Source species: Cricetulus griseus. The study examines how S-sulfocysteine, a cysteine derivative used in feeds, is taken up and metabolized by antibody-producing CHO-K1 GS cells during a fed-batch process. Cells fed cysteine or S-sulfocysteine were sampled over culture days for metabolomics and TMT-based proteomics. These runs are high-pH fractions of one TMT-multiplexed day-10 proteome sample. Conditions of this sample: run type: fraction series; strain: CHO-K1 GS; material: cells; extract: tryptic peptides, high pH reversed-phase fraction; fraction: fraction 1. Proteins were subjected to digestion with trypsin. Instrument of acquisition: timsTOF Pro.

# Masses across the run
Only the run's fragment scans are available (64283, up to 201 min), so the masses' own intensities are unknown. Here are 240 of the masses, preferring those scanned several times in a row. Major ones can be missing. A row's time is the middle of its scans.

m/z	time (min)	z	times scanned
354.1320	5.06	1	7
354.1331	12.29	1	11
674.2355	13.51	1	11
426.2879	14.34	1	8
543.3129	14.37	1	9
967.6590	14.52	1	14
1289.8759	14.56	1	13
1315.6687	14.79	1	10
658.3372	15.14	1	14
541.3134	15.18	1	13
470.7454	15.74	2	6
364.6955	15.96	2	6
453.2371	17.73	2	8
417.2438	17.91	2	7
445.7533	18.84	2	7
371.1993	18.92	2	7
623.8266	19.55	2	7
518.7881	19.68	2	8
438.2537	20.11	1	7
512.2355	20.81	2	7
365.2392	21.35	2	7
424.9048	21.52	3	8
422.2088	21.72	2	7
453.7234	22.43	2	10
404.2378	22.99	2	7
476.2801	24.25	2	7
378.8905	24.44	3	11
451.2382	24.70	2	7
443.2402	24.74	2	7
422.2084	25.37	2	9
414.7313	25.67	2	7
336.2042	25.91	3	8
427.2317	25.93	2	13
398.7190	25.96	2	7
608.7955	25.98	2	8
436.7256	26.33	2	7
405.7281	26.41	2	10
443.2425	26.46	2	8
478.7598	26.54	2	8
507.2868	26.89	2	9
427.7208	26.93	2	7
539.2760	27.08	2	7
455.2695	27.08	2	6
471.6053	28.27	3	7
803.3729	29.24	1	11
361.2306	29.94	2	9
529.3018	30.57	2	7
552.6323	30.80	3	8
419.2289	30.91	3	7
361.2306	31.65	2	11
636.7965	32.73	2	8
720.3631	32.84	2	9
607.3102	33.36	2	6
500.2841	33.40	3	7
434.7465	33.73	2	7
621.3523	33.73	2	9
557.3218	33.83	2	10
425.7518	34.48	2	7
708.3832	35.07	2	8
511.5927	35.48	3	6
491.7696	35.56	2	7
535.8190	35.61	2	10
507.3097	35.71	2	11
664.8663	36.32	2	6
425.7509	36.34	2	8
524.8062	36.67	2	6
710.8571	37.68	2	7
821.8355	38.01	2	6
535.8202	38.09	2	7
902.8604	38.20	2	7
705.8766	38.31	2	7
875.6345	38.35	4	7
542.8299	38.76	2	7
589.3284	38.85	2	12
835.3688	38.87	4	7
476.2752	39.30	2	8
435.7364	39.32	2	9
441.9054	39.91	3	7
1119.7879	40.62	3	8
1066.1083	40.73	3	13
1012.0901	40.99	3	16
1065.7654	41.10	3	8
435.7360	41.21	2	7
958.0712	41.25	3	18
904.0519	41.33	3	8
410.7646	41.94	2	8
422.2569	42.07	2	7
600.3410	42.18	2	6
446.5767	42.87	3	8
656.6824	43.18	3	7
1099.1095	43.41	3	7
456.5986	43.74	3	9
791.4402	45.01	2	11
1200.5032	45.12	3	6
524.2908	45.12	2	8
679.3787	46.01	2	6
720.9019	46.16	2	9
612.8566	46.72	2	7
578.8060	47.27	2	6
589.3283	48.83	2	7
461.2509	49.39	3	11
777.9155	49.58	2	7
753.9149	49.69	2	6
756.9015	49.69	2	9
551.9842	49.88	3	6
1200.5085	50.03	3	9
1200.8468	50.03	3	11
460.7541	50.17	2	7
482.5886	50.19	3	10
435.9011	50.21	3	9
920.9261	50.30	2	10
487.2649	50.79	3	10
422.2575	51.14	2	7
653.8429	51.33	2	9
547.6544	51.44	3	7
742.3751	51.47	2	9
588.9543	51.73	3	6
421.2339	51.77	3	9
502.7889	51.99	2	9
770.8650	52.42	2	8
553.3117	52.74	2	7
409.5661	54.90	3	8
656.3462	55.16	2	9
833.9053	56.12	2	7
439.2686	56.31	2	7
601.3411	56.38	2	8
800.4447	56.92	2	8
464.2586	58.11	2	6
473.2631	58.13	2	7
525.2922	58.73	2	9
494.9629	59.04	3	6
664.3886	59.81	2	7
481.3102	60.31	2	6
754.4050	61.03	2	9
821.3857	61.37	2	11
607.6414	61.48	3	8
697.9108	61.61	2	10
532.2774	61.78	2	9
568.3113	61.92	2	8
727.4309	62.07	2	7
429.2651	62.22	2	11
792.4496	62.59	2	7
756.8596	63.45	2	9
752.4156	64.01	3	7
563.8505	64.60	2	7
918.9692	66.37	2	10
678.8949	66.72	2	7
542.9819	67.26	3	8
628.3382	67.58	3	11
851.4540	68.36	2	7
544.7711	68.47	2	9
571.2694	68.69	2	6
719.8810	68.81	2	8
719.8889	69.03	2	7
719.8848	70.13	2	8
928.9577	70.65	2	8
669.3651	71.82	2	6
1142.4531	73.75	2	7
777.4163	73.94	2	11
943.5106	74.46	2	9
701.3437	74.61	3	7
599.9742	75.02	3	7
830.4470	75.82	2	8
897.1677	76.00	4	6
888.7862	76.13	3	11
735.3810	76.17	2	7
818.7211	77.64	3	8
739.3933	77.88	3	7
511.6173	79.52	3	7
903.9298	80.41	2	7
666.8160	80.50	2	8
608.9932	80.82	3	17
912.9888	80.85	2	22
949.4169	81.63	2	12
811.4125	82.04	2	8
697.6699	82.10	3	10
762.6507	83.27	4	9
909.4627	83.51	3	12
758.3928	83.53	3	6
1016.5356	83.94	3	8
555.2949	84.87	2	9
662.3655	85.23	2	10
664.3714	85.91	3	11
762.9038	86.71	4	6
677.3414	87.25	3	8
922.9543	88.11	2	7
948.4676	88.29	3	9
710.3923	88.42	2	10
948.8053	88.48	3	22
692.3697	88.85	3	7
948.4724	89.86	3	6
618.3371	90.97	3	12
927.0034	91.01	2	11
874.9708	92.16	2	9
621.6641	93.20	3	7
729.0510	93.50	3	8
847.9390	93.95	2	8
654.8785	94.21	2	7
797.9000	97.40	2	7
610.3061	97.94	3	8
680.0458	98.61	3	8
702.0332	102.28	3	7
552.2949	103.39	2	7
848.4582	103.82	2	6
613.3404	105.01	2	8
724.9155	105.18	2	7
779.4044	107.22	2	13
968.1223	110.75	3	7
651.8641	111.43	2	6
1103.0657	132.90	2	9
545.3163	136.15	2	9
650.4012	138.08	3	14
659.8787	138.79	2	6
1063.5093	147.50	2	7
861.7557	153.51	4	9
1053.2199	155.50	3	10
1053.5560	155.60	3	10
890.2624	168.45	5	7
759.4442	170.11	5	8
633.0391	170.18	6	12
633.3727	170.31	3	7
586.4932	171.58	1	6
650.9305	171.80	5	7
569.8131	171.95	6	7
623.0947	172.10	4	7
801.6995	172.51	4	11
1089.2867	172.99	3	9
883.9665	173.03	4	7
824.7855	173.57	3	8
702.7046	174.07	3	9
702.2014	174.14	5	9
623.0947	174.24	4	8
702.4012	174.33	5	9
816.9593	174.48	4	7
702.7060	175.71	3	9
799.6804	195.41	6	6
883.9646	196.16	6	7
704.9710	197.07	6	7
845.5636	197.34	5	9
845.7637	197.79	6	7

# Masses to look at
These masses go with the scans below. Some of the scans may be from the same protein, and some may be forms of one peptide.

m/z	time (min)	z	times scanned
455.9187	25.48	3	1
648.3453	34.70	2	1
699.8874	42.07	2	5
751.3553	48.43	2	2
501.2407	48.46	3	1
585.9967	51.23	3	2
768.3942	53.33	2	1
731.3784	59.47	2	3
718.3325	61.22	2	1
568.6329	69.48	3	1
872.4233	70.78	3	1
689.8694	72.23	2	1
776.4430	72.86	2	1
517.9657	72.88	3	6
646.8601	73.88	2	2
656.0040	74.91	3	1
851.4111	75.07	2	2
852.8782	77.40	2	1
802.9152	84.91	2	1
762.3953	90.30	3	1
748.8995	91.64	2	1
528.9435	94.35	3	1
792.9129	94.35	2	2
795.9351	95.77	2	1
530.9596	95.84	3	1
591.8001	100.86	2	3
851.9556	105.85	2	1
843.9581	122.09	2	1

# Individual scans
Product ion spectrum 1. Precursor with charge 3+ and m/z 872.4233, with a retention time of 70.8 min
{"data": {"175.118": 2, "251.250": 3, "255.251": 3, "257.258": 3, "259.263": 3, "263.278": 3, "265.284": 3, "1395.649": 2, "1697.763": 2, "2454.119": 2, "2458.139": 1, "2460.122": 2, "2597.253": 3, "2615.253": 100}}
Peptide candidates:
* [+304.2071]-TRPSC[+57.0215]TEGSDVSDQSILSSER	60%
Fragment assignments: {"175.118": "y1", "1395.649": "b10", "2615.253": "p"}

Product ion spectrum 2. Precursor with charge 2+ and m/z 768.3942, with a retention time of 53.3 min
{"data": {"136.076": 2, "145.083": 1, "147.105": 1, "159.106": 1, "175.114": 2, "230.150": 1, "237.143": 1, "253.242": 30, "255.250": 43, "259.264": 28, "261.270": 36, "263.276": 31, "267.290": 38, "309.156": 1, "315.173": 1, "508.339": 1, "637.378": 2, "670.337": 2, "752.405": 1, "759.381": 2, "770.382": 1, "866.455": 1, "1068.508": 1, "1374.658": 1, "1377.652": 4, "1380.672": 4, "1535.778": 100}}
Peptide candidates:
* [+304.2071]-YSDNDEGK[+304.2071]	90%
Fragment assignments: {"136.076": "imm(Y)", "508.339": "y2", "637.378": "y3", "670.337": "b3", "752.405": "y4", "759.381": "p-H2O++", "866.455": "y5", "1068.508": "y7", "1535.778": "p"}

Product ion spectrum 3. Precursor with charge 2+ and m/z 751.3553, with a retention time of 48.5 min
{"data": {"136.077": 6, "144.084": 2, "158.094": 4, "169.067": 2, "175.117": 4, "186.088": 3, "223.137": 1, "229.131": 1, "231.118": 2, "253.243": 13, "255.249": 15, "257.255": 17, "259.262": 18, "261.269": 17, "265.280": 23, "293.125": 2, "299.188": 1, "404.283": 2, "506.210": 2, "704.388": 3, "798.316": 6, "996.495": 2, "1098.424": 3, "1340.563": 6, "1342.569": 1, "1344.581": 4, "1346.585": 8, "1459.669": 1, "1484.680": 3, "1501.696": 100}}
Peptide candidates:
* [+304.2071]-VGQDYEGGGC[+57.0215]R	90%
Fragment assignments: {"136.077": "imm(Y)", "158.094": "y1-NH3", "175.117": "y1", "404.283": "b1", "506.210": "y5", "704.388": "b4", "798.316": "y7", "996.495": "b6", "1098.424": "y10", "1501.696": "p"}

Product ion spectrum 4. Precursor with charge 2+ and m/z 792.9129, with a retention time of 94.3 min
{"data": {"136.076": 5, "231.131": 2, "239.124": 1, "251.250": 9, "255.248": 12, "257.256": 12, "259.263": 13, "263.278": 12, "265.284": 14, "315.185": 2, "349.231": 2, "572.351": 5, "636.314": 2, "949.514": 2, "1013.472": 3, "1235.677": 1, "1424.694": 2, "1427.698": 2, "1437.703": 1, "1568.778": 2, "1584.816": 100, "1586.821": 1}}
Peptide candidates:
* [+304.2071]-SEDYVDIVQGR	60%
Fragment assignments: {"136.076": "imm(Y)", "572.351": "y5", "636.314": "b3", "949.514": "y8", "1013.472": "b6", "1584.816": "p"}

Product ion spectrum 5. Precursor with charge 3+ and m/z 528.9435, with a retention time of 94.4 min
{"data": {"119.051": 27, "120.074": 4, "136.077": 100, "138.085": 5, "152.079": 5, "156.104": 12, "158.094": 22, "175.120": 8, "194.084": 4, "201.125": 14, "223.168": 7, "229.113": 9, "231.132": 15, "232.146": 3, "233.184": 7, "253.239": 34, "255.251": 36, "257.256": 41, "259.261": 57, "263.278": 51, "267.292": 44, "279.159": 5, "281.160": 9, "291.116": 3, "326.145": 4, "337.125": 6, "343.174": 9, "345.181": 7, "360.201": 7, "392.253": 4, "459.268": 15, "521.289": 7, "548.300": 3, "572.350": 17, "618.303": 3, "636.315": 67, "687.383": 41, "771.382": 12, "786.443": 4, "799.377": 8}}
Peptide candidates:
* [+304.2071]-SEDYVDIVQGR	99%
Fragment assignments: {"136.077": "imm(Y)", "158.094": "y1-NH3", "175.120": "y1", "343.174": "y3-NH3", "360.201": "y3", "392.253": "b1", "459.268": "y4", "521.289": "b2", "572.350": "y5", "618.303": "b3-H2O", "636.315": "b3", "687.383": "y6", "771.382": "a4", "786.443": "y7", "799.377": "b4"}

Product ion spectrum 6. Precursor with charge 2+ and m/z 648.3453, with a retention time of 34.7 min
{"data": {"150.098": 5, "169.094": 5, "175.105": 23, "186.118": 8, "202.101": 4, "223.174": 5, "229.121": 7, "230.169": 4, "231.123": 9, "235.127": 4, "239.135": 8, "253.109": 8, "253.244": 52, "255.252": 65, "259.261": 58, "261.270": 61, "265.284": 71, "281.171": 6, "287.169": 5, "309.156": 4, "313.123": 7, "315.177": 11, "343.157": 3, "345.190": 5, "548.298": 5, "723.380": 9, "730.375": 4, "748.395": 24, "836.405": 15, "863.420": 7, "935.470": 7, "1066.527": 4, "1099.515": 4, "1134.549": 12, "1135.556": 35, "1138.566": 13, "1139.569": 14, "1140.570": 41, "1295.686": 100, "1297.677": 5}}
Peptide candidates:
* [+304.2071]-QDSSNVVSR	75%
Fragment assignments: {"548.298": "b2", "748.395": "y7", "836.405": "b5", "863.420": "y8", "935.470": "b6", "1295.686": "p"}

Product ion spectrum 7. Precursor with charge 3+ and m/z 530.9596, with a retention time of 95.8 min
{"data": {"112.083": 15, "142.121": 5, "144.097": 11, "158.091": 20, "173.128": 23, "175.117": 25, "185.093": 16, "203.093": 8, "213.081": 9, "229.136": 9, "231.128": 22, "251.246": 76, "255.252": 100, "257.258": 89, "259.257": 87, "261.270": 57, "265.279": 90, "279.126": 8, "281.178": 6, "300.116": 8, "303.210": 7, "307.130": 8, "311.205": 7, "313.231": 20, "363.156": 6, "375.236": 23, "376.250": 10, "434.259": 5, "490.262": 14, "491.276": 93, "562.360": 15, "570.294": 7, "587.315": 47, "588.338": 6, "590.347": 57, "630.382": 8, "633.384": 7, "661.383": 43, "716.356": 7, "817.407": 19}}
Peptide candidates:
* [+304.2071]-ADVALTEPDSLR	99%
Fragment assignments: {"158.091": "y1-NH3", "175.117": "y1", "300.116": "internal PDS", "375.236": "y3", "376.250": "b1", "490.262": "y4", "491.276": "b2", "562.360": "a3", "570.294": "y5-NH3", "587.315": "y5", "590.347": "b3", "633.384": "a4", "661.383": "b4", "716.356": "y6", "817.407": "y7"}

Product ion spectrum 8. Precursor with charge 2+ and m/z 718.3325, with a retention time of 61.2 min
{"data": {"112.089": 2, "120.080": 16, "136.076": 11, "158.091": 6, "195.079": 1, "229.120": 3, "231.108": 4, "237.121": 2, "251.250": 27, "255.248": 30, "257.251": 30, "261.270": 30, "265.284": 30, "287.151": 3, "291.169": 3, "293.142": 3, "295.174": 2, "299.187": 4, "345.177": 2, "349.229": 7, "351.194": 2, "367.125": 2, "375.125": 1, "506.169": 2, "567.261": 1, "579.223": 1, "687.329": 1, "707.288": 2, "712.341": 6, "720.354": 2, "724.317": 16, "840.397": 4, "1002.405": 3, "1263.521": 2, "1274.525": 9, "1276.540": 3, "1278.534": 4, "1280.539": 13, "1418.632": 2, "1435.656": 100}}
Peptide candidates:
* [+304.2071]-EYDQC[+57.0215]FNR	90%
Fragment assignments: {"120.080": "imm(F)", "136.076": "imm(Y)", "158.091": "y1-NH3", "579.223": "y4-NH3", "707.288": "y5-NH3", "712.341": "b3", "724.317": "y5", "840.397": "b4", "1002.405": "y7", "1435.656": "p"}

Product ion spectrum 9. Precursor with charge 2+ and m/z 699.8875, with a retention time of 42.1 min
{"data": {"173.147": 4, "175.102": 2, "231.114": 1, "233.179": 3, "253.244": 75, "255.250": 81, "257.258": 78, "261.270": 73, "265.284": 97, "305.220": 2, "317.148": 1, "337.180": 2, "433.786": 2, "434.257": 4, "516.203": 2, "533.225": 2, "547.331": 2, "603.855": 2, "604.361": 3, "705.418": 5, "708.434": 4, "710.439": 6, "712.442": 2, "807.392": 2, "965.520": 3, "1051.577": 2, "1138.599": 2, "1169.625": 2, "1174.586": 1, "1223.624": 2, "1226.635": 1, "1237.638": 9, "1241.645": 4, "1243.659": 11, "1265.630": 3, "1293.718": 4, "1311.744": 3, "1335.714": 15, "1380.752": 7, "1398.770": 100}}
Peptide candidates:
* [+304.2071]-EK[+304.2071]PENSS	90%
Fragment assignments: {"434.257": "b1", "516.203": "y5-NH3", "533.225": "y5", "603.855": "b5++", "965.520": "y6", "1293.718": "b6", "1398.770": "p"}

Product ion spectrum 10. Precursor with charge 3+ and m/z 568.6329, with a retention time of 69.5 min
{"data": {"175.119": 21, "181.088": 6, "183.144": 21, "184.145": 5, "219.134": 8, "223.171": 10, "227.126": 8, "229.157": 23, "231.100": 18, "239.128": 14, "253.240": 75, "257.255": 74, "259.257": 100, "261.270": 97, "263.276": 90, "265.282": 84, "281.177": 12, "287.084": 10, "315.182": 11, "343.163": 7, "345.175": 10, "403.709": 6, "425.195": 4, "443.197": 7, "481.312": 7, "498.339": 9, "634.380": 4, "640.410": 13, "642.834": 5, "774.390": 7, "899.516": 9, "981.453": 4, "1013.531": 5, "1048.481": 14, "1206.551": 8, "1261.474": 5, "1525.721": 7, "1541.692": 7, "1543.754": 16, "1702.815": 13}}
Peptide candidates:
* [+304.2071]-DRDDEEAAPLLR	90%
Fragment assignments: {"175.119": "y1", "403.709": "b4++", "481.312": "y4-NH3", "498.339": "y4", "640.410": "y6", "642.834": "y11++", "1013.531": "y9", "1206.551": "b8"}

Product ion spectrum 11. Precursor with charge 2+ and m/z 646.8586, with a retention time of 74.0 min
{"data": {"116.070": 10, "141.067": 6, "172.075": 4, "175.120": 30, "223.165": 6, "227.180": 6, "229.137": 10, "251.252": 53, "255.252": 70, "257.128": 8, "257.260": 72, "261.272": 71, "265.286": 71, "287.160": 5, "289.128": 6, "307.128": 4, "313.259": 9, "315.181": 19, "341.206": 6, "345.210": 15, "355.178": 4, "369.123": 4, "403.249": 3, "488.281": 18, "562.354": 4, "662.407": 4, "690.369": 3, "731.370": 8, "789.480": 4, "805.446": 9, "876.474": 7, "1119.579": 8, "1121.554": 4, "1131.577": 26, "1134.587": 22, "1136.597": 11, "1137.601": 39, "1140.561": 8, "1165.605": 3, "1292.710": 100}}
Peptide candidates:
* [+304.2071]-GSLGADALER	90%
Fragment assignments: {"175.120": "y1", "488.281": "y4", "562.354": "b3", "731.370": "y7", "805.446": "b6", "876.474": "b7", "1292.710": "p"}

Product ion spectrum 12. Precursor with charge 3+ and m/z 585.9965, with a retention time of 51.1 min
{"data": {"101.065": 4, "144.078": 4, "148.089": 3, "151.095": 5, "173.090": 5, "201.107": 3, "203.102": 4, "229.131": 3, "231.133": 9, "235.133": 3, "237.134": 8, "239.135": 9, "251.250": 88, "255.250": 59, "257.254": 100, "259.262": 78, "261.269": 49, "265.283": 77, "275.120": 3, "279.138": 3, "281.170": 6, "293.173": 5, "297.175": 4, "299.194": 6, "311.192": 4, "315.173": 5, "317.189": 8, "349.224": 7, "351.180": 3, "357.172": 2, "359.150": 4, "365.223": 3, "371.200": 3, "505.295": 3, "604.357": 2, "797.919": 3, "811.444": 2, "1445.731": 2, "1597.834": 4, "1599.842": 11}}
Peptide candidates:
* [+304.2071]-AEVGEK[+304.2071]TEER	60%
Fragment assignments: {"505.295": "b2", "604.357": "b3"}

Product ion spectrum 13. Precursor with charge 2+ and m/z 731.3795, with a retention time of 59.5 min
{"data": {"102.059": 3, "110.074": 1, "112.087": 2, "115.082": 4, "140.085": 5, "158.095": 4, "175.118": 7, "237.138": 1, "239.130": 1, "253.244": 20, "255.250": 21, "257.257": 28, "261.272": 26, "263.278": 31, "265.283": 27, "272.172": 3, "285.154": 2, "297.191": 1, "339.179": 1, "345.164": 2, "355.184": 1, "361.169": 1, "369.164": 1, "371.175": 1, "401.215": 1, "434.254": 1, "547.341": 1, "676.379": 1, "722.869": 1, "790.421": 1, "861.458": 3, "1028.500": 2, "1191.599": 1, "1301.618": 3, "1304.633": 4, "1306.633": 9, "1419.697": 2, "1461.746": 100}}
Peptide candidates:
* [+304.2071]-EIENAAEEPR	90%
Fragment assignments: {"112.087": "imm(R-NH3)", "175.118": "y1", "272.172": "y2", "401.215": "y3", "434.254": "b1", "547.341": "b2", "676.379": "b3", "722.869": "p-NH3++", "790.421": "b4", "861.458": "b5", "1028.500": "y9", "1461.746": "p"}

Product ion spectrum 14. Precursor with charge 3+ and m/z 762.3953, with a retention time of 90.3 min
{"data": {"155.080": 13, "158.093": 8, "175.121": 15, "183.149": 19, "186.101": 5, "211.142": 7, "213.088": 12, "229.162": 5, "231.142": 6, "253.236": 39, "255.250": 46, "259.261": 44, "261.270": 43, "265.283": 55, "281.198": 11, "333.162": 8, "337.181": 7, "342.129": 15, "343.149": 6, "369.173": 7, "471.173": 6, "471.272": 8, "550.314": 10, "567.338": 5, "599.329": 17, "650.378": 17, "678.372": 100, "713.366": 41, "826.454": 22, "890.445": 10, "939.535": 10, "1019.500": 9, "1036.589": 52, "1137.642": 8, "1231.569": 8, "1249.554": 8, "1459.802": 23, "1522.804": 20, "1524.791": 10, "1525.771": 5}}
Peptide candidates:
* [+304.2071]-STGQPDEETPLLNGAGPAAR	99%
Fragment assignments: {"155.080": "internal GP", "158.093": "y1-NH3", "175.121": "y1", "183.149": "internal PL-CO", "211.142": "internal PL", "213.088": "internal PD", "342.129": "internal PDE", "471.173": "internal PDEE", "471.272": "y5", "550.314": "b3", "599.329": "y7", "650.378": "a4", "678.372": "b4", "713.366": "y8", "826.454": "y9", "890.445": "b6", "939.535": "y10", "1019.500": "b7", "1036.589": "y11", "1137.642": "y12", "1231.569": "b9-H2O"}

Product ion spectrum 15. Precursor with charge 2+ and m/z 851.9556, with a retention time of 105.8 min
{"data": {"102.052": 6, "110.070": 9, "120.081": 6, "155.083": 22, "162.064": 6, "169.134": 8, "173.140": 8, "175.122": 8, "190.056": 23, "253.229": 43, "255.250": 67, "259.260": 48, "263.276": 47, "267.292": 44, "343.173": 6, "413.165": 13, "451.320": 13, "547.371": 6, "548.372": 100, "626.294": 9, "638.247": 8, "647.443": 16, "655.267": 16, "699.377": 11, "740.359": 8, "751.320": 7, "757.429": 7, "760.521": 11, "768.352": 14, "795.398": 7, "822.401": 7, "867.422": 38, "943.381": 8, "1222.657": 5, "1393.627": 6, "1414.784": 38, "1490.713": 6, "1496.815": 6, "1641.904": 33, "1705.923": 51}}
Peptide candidates:
* [+42.0106]-M[+15.9949]VPGEENQLVPK[+304.2071]	99%
Fragment assignments: {"190.056": "b1", "413.165": "internal PGEE", "451.320": "y1", "548.372": "y2", "647.443": "y3", "655.267": "internal PGEENQ", "699.377": "y10-NH3++", "751.320": "b7-CH4SO", "757.429": "y11++", "760.521": "y4", "943.381": "b8", "1414.784": "y10", "1496.815": "y11-NH3"}

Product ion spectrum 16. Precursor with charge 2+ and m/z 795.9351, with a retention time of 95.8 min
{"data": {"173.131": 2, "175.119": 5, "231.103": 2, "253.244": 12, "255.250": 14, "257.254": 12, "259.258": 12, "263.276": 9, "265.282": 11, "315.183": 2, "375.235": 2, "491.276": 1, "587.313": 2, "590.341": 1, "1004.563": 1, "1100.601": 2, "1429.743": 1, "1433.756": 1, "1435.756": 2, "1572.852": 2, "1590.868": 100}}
Same neutral mass as scan 7, in a different charge state and at about the same time. The peaks in common include scan 7's b2, b3, y1, y3 and y5.
Peptide candidates:
* [+304.2071]-ADVALTEPDSLR	90%
Fragment assignments: {"175.119": "y1", "375.235": "y3", "491.276": "b2", "587.313": "y5", "590.341": "b3", "1004.563": "b7", "1100.601": "y10", "1590.868": "p"}

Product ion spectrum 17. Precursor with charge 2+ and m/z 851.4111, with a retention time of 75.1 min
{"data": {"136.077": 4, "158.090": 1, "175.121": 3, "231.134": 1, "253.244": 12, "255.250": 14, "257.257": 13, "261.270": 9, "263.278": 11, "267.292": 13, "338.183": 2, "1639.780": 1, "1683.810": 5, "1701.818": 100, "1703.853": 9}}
Peptide candidates:
* [+304.2071]-NC[+57.0215]EVTNLNDYR	60%
Fragment assignments: {"136.077": "imm(Y)", "158.090": "y1-NH3", "175.121": "y1", "338.183": "y2", "1701.818": "p"}

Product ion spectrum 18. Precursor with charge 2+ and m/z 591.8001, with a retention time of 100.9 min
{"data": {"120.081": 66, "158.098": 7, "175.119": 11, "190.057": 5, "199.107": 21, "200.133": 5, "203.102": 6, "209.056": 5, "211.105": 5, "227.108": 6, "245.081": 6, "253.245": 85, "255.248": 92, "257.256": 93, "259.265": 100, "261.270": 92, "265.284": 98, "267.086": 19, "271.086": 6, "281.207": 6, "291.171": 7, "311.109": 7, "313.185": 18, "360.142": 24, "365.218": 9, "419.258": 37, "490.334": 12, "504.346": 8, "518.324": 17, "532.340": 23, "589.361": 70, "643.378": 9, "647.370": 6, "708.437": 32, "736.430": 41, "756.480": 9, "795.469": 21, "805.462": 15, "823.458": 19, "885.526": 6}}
Peptide candidates:
* [+304.2071]-NLGFSPED	98%
Fragment assignments: {"120.081": "imm(F)", "245.081": "y2-H2O", "360.142": "y3", "419.258": "b1", "504.346": "a2", "532.340": "b2", "589.361": "b3", "708.437": "a4", "736.430": "b4", "795.469": "a5", "805.462": "b5-H2O", "823.458": "b5"}

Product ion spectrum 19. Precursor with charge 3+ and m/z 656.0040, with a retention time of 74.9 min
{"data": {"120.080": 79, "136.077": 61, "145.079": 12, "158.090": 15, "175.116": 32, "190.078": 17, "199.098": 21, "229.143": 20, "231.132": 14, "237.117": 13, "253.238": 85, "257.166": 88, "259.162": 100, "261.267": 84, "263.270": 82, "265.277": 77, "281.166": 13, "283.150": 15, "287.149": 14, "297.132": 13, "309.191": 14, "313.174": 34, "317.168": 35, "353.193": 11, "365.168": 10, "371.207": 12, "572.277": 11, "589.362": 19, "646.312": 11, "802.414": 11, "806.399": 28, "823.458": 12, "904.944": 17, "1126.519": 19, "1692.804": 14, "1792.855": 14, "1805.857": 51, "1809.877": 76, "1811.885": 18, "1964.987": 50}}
Peptide candidates:
* [+304.2071]-NLGFSPEDREENVR	90%
Fragment assignments: {"120.080": "imm(F)", "158.090": "y1-NH3", "175.116": "y1", "371.207": "y3-NH3", "572.277": "y9++", "589.362": "b3", "646.312": "y5", "802.414": "y6", "823.458": "b5", "1126.519": "y9-NH3", "1692.804": "b12"}

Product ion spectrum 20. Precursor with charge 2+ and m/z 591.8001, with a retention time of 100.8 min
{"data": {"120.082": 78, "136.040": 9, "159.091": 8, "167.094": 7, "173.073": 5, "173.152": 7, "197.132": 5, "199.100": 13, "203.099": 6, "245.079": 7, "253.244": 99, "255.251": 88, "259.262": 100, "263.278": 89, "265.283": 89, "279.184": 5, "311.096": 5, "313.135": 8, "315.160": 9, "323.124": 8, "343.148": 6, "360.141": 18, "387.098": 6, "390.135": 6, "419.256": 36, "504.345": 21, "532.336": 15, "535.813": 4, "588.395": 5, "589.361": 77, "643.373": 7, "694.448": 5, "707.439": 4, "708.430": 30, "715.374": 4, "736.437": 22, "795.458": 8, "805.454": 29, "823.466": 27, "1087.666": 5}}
Same precursor as scan 18 and at about the same time. The peaks in common include that scan's b1, b2, b3, b4, b5 and y3.
Peptide candidates:
* [+304.2071]-NLGFSPED	98%
Fragment assignments: {"120.082": "imm(F)", "245.079": "y2-H2O", "360.141": "y3", "419.256": "b1", "504.345": "a2", "532.336": "b2", "589.361": "b3", "736.437": "b4", "805.454": "b5-H2O", "823.466": "b5"}

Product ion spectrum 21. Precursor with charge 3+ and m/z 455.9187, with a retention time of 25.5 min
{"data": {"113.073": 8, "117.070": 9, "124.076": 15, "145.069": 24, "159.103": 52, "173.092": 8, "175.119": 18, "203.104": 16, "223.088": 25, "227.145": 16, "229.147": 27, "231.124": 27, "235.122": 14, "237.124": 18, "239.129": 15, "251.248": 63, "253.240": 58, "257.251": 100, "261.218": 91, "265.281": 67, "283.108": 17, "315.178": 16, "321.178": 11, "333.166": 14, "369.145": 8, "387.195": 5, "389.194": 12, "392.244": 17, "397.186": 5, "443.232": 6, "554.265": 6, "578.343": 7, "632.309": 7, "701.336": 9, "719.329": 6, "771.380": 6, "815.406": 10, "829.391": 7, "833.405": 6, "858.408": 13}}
Peptide candidates:
* [+304.2071]-SVSAEQERR	90%
Fragment assignments: {"175.119": "y1", "392.244": "b1", "443.232": "y3-NH3", "578.343": "b3", "771.380": "y6-NH3", "858.408": "y7-NH3"}

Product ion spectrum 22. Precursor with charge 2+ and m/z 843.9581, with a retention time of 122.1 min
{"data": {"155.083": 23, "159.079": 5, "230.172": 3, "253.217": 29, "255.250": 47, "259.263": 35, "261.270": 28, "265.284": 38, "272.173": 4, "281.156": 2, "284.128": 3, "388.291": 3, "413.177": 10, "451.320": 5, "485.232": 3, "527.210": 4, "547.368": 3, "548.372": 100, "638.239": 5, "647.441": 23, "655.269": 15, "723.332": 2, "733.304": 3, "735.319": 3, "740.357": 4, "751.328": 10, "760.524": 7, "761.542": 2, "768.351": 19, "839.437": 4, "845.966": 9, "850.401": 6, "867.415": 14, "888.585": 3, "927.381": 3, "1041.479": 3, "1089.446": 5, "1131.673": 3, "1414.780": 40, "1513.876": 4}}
Relative to scan 15, the neutral mass is about 16.00 Da lighter. Recurring here: scan 15's y1, y2, y3, y4 and y10. Shifted by that mass: that scan's b8 to 927.381.
Peptide candidates:
* [+42.0106]-MVPGEENQLVPK[+304.2071]	99%
Fragment assignments: {"451.320": "y1", "485.232": "internal ENQL", "527.210": "internal PGEEN", "548.372": "y2", "647.441": "y3", "655.269": "internal PGEENQ", "760.524": "y4", "888.585": "y5", "927.381": "b8", "1131.673": "y7", "1414.780": "y10"}

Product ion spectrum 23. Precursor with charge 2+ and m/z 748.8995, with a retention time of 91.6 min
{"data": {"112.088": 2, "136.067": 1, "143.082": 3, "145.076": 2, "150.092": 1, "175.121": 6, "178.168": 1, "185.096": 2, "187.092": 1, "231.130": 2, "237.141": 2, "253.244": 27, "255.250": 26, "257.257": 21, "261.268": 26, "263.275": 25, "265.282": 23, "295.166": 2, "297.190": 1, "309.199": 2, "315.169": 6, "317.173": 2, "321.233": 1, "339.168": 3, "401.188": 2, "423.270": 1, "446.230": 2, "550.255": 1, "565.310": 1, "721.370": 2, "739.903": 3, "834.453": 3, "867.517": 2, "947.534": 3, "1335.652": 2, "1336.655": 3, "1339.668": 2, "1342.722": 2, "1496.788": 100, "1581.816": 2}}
Peptide candidates:
* [+304.2071]-SAEELIYPDR	65%
Fragment assignments: {"112.088": "imm(R-NH3)", "175.121": "y1", "550.255": "y4", "721.370": "b4", "739.903": "p-H2O++", "834.453": "b5", "947.534": "b6", "1496.788": "p"}

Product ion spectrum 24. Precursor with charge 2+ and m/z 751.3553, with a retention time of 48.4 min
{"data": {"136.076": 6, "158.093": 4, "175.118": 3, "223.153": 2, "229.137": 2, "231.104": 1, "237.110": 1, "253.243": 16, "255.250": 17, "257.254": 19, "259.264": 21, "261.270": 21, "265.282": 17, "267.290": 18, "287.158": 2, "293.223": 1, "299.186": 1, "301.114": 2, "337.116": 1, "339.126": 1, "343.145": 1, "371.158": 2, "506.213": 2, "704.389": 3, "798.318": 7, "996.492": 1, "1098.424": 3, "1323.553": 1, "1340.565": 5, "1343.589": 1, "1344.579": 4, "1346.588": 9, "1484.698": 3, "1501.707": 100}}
Same precursor as scan 3 and at about the same time. Shared peaks include that scan's b4, b6, y1, y5, y7 and y10.
Peptide candidates:
* [+304.2071]-VGQDYEGGGC[+57.0215]R	90%
Fragment assignments: {"136.076": "imm(Y)", "158.093": "y1-NH3", "175.118": "y1", "506.213": "y5", "704.389": "b4", "798.318": "y7", "996.492": "b6", "1098.424": "y10", "1501.707": "p"}

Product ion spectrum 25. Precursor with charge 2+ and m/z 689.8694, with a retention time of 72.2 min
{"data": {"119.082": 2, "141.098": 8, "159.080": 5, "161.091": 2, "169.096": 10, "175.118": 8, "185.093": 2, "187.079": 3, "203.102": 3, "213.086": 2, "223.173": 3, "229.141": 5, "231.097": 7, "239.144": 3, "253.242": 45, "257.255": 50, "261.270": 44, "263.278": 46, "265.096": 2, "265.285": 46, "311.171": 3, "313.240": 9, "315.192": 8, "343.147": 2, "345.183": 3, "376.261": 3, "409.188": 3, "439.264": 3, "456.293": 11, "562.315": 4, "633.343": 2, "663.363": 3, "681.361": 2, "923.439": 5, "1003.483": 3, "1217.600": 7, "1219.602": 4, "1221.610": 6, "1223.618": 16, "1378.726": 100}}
Peptide candidates:
* [+304.2071]-AGETMEPALR	90%
Fragment assignments: {"175.118": "y1", "439.264": "y4-NH3", "456.293": "y4", "562.315": "b3", "663.363": "b4", "681.361": "p-NH3++", "923.439": "b6", "1003.483": "y9", "1378.726": "p"}

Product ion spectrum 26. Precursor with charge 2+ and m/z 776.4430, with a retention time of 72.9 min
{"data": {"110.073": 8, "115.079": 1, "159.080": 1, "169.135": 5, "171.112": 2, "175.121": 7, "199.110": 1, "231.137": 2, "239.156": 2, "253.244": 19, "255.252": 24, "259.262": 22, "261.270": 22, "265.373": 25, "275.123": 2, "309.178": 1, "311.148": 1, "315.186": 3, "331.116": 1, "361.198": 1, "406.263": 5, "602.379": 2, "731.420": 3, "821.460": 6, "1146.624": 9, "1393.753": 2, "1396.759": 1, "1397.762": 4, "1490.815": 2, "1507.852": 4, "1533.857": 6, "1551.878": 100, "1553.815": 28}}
Peptide candidates:
* [+304.2071]-TPVEPEVAIHR	90%
Fragment assignments: {"110.073": "imm(H)", "175.121": "y1", "406.263": "b1", "602.379": "b3", "731.420": "b4", "821.460": "y7", "1146.624": "y10", "1551.878": "p"}

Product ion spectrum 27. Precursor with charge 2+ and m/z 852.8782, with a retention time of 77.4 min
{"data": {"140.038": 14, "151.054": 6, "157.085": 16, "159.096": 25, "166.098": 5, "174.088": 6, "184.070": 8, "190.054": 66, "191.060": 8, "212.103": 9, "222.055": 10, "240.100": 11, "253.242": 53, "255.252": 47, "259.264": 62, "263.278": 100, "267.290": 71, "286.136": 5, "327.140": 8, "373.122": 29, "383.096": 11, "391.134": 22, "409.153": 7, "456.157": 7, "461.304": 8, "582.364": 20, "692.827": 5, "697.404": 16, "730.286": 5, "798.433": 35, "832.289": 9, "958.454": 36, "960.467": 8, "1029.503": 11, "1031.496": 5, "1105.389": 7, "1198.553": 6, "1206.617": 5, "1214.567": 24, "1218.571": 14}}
Peptide candidates:
* [+42.0106]-M[+15.9949]NSVGEAC[+57.0215]TDMK[+304.2071]	99%
Fragment assignments: {"190.054": "b1", "240.100": "b2-CH4SO", "373.122": "b3-H2O", "391.134": "b3", "582.364": "y2", "692.827": "y10-NH3++", "798.433": "y4", "958.454": "y5", "1029.503": "y6", "1105.389": "b10-H2O", "1198.553": "y8-NH3"}

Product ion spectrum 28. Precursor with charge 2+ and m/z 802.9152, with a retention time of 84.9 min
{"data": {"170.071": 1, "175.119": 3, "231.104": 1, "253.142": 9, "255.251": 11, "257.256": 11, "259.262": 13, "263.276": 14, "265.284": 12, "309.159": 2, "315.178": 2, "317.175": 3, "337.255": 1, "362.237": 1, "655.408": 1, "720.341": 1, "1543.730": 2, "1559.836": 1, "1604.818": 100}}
Peptide candidates:
* [+304.2071]-GPPVTEEEWTR	90%
Fragment assignments: {"175.119": "y1", "362.237": "b1", "655.408": "b4", "720.341": "y5", "1604.818": "p"}

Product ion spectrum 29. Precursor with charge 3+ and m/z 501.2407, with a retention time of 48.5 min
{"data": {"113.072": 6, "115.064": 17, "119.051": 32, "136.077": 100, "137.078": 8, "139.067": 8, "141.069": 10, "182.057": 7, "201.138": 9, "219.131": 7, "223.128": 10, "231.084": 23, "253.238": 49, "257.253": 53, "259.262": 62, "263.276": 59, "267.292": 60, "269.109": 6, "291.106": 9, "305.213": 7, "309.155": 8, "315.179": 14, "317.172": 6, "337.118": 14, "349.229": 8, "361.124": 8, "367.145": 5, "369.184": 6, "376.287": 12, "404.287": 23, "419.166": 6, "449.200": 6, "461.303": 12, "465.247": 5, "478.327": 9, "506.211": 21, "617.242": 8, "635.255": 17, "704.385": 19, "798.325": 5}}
The same neutral mass as scan 3, at another charge and at about the same time. Shared peaks include scan 3's b1, b4, y5 and y7.
Peptide candidates:
* [+304.2071]-VGQDYEGGGC[+57.0215]R	99%
Fragment assignments: {"136.077": "imm(Y)", "305.213": "tag ion", "376.287": "a1", "404.287": "b1", "449.200": "y4", "461.303": "b2", "506.211": "y5", "617.242": "y6-H2O", "635.255": "y6", "704.385": "b4", "798.325": "y7"}

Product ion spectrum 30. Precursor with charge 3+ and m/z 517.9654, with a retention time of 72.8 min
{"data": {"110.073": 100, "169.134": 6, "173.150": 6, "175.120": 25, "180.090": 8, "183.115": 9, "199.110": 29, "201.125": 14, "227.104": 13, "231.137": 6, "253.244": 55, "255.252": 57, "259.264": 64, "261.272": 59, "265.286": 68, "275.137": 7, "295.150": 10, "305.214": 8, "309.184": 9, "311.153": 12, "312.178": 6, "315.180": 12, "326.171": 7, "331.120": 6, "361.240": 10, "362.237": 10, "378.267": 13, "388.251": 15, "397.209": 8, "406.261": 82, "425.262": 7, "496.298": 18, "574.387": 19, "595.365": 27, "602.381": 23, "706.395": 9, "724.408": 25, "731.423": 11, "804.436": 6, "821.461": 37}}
The same neutral mass as scan 26, at another charge and at about the same time. Shared peaks include scan 26's b1, b3, b4, y1 and y7.
Peptide candidates:
* [+304.2071]-TPVEPEVAIHR	99%
Fragment assignments: {"110.073": "imm(H)", "175.120": "y1", "227.104": "internal EP", "295.150": "y2-NH3", "305.214": "tag ion", "312.178": "y2", "326.171": "internal PVE", "378.267": "a1", "397.209": "internal PEVA", "406.261": "b1", "425.262": "y3", "496.298": "y4", "574.387": "a3", "595.365": "y5", "602.381": "b3", "706.395": "y6-H2O", "724.408": "y6", "731.423": "b4", "804.436": "y7-NH3", "821.461": "y7"}

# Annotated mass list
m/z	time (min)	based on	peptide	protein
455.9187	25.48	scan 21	[+304.2071]-SVSAEQERR	TBC1 domain family member 17 (G3I717)
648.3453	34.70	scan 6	[+304.2071]-QDSSNVVSR (uncertain)	TBC1 domain family member 17 (G3I717), if the peptide is right
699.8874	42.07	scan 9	[+304.2071]-EK[+304.2071]PENSS	Triap1
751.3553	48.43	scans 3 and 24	[+304.2071]-VGQDYEGGGC[+57.0215]R	Plod1
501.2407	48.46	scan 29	[+304.2071]-VGQDYEGGGC[+57.0215]R	Plod1
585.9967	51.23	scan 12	[+304.2071]-AEVGEK[+304.2071]TEER (uncertain)	Lamina-associated polypeptide 2, isoforms beta/delta/epsilon/gamma (A0A061ILB0), if the peptide is right
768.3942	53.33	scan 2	[+304.2071]-YSDNDEGK[+304.2071]	Lamina-associated polypeptide 2, isoforms beta/delta/epsilon/gamma (A0A061ILB0)
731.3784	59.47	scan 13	[+304.2071]-EIENAAEEPR	Usp47
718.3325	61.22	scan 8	[+304.2071]-EYDQC[+57.0215]FNR	Triap1
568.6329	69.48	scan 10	[+304.2071]-DRDDEEAAPLLR	Clcn7
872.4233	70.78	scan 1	[+304.2071]-TRPSC[+57.0215]TEGSDVSDQSILSSER (uncertain)	Lamina-associated polypeptide 2, isoforms beta/delta/epsilon/gamma (A0A061ILB0), if the peptide is right
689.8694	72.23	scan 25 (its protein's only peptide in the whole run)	[+304.2071]-AGETMEPALR	Uckl1 (rests on one peptide)
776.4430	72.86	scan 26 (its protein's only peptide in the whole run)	[+304.2071]-TPVEPEVAIHR	Small ribosomal subunit protein uS10 (G3I2D3) (rests on one peptide)
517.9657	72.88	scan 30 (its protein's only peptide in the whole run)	[+304.2071]-TPVEPEVAIHR	Small ribosomal subunit protein uS10 (G3I2D3) (rests on one peptide)
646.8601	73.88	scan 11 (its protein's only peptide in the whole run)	[+304.2071]-GSLGADALER	Parp12 (rests on one peptide)
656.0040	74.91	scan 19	[+304.2071]-NLGFSPEDREENVR	Bifunctional 3'-phosphoadenosine 5'-phosphosulfate synthase 1 (A0A9J7HAI8)
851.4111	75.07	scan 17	[+304.2071]-NC[+57.0215]EVTNLNDYR (uncertain)	Anp32a, if the peptide is right
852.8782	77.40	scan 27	[+42.0106]-M[+15.9949]NSVGEAC[+57.0215]TDMK[+304.2071]	Triap1
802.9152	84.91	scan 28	[+304.2071]-GPPVTEEEWTR	TBC1 domain family member 17 (G3I717)
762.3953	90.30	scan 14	[+304.2071]-STGQPDEETPLLNGAGPAAR	Clcn7
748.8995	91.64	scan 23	[+304.2071]-SAEELIYPDR (uncertain)	Plod1, if the peptide is right
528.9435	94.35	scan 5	[+304.2071]-SEDYVDIVQGR	Plod1
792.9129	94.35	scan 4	[+304.2071]-SEDYVDIVQGR (uncertain)	Plod1, if the peptide is right
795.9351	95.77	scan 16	[+304.2071]-ADVALTEPDSLR	Plod1
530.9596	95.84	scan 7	[+304.2071]-ADVALTEPDSLR	Plod1
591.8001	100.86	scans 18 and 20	[+304.2071]-NLGFSPED	Bifunctional 3'-phosphoadenosine 5'-phosphosulfate synthase 1 (A0A9J7HAI8)
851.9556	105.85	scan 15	[+42.0106]-M[+15.9949]VPGEENQLVPK[+304.2071]	Usp47
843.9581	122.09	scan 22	[+42.0106]-MVPGEENQLVPK[+304.2071]	Usp47

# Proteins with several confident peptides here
- Scans 3, 5, 7, 16, 24 and 29: 3 peptides of Procollagen-lysine,2-oxoglutarate 5-dioxygenase 1 (Plod1, A0A9J7GPM7). These scans cover residues 390-401, 438-448 and 678-688 of its 734 residues. Scans 4 and 23 may belong here too.
- Scans 8, 9 and 27: 3 peptides of TP53-regulated inhibitor of apoptosis 1 (Triap1, A0A061I7N4). These scans cover residues 1-12, 14-21 and 70-76 of its 76 residues.
- Scans 10 and 14: 2 peptides of Chloride channel protein (Clcn7, A0A9J7JVZ5). These scans cover residues 14-45 of its 821 residues.
- Scans 13, 15 and 22: 2 peptides of Ubiquitin carboxyl-terminal hydrolase 47 (Usp47, A0A9J7FV92). These scans cover residues 1-22 of its 1375 residues.
- Scans 18, 19 and 20: 2 peptides of Bifunctional 3'-phosphoadenosine 5'-phosphosulfate synthase 1 (LOC100762413, A0A9J7HAI8). These scans cover residues 98-111 of its 628 residues.
- Scans 21 and 28: 2 peptides of TBC1 domain family member 17 (I79_019298, G3I717). These scans cover residues 279-289 and 357-365 of its 673 residues. Scan 6 may belong here too.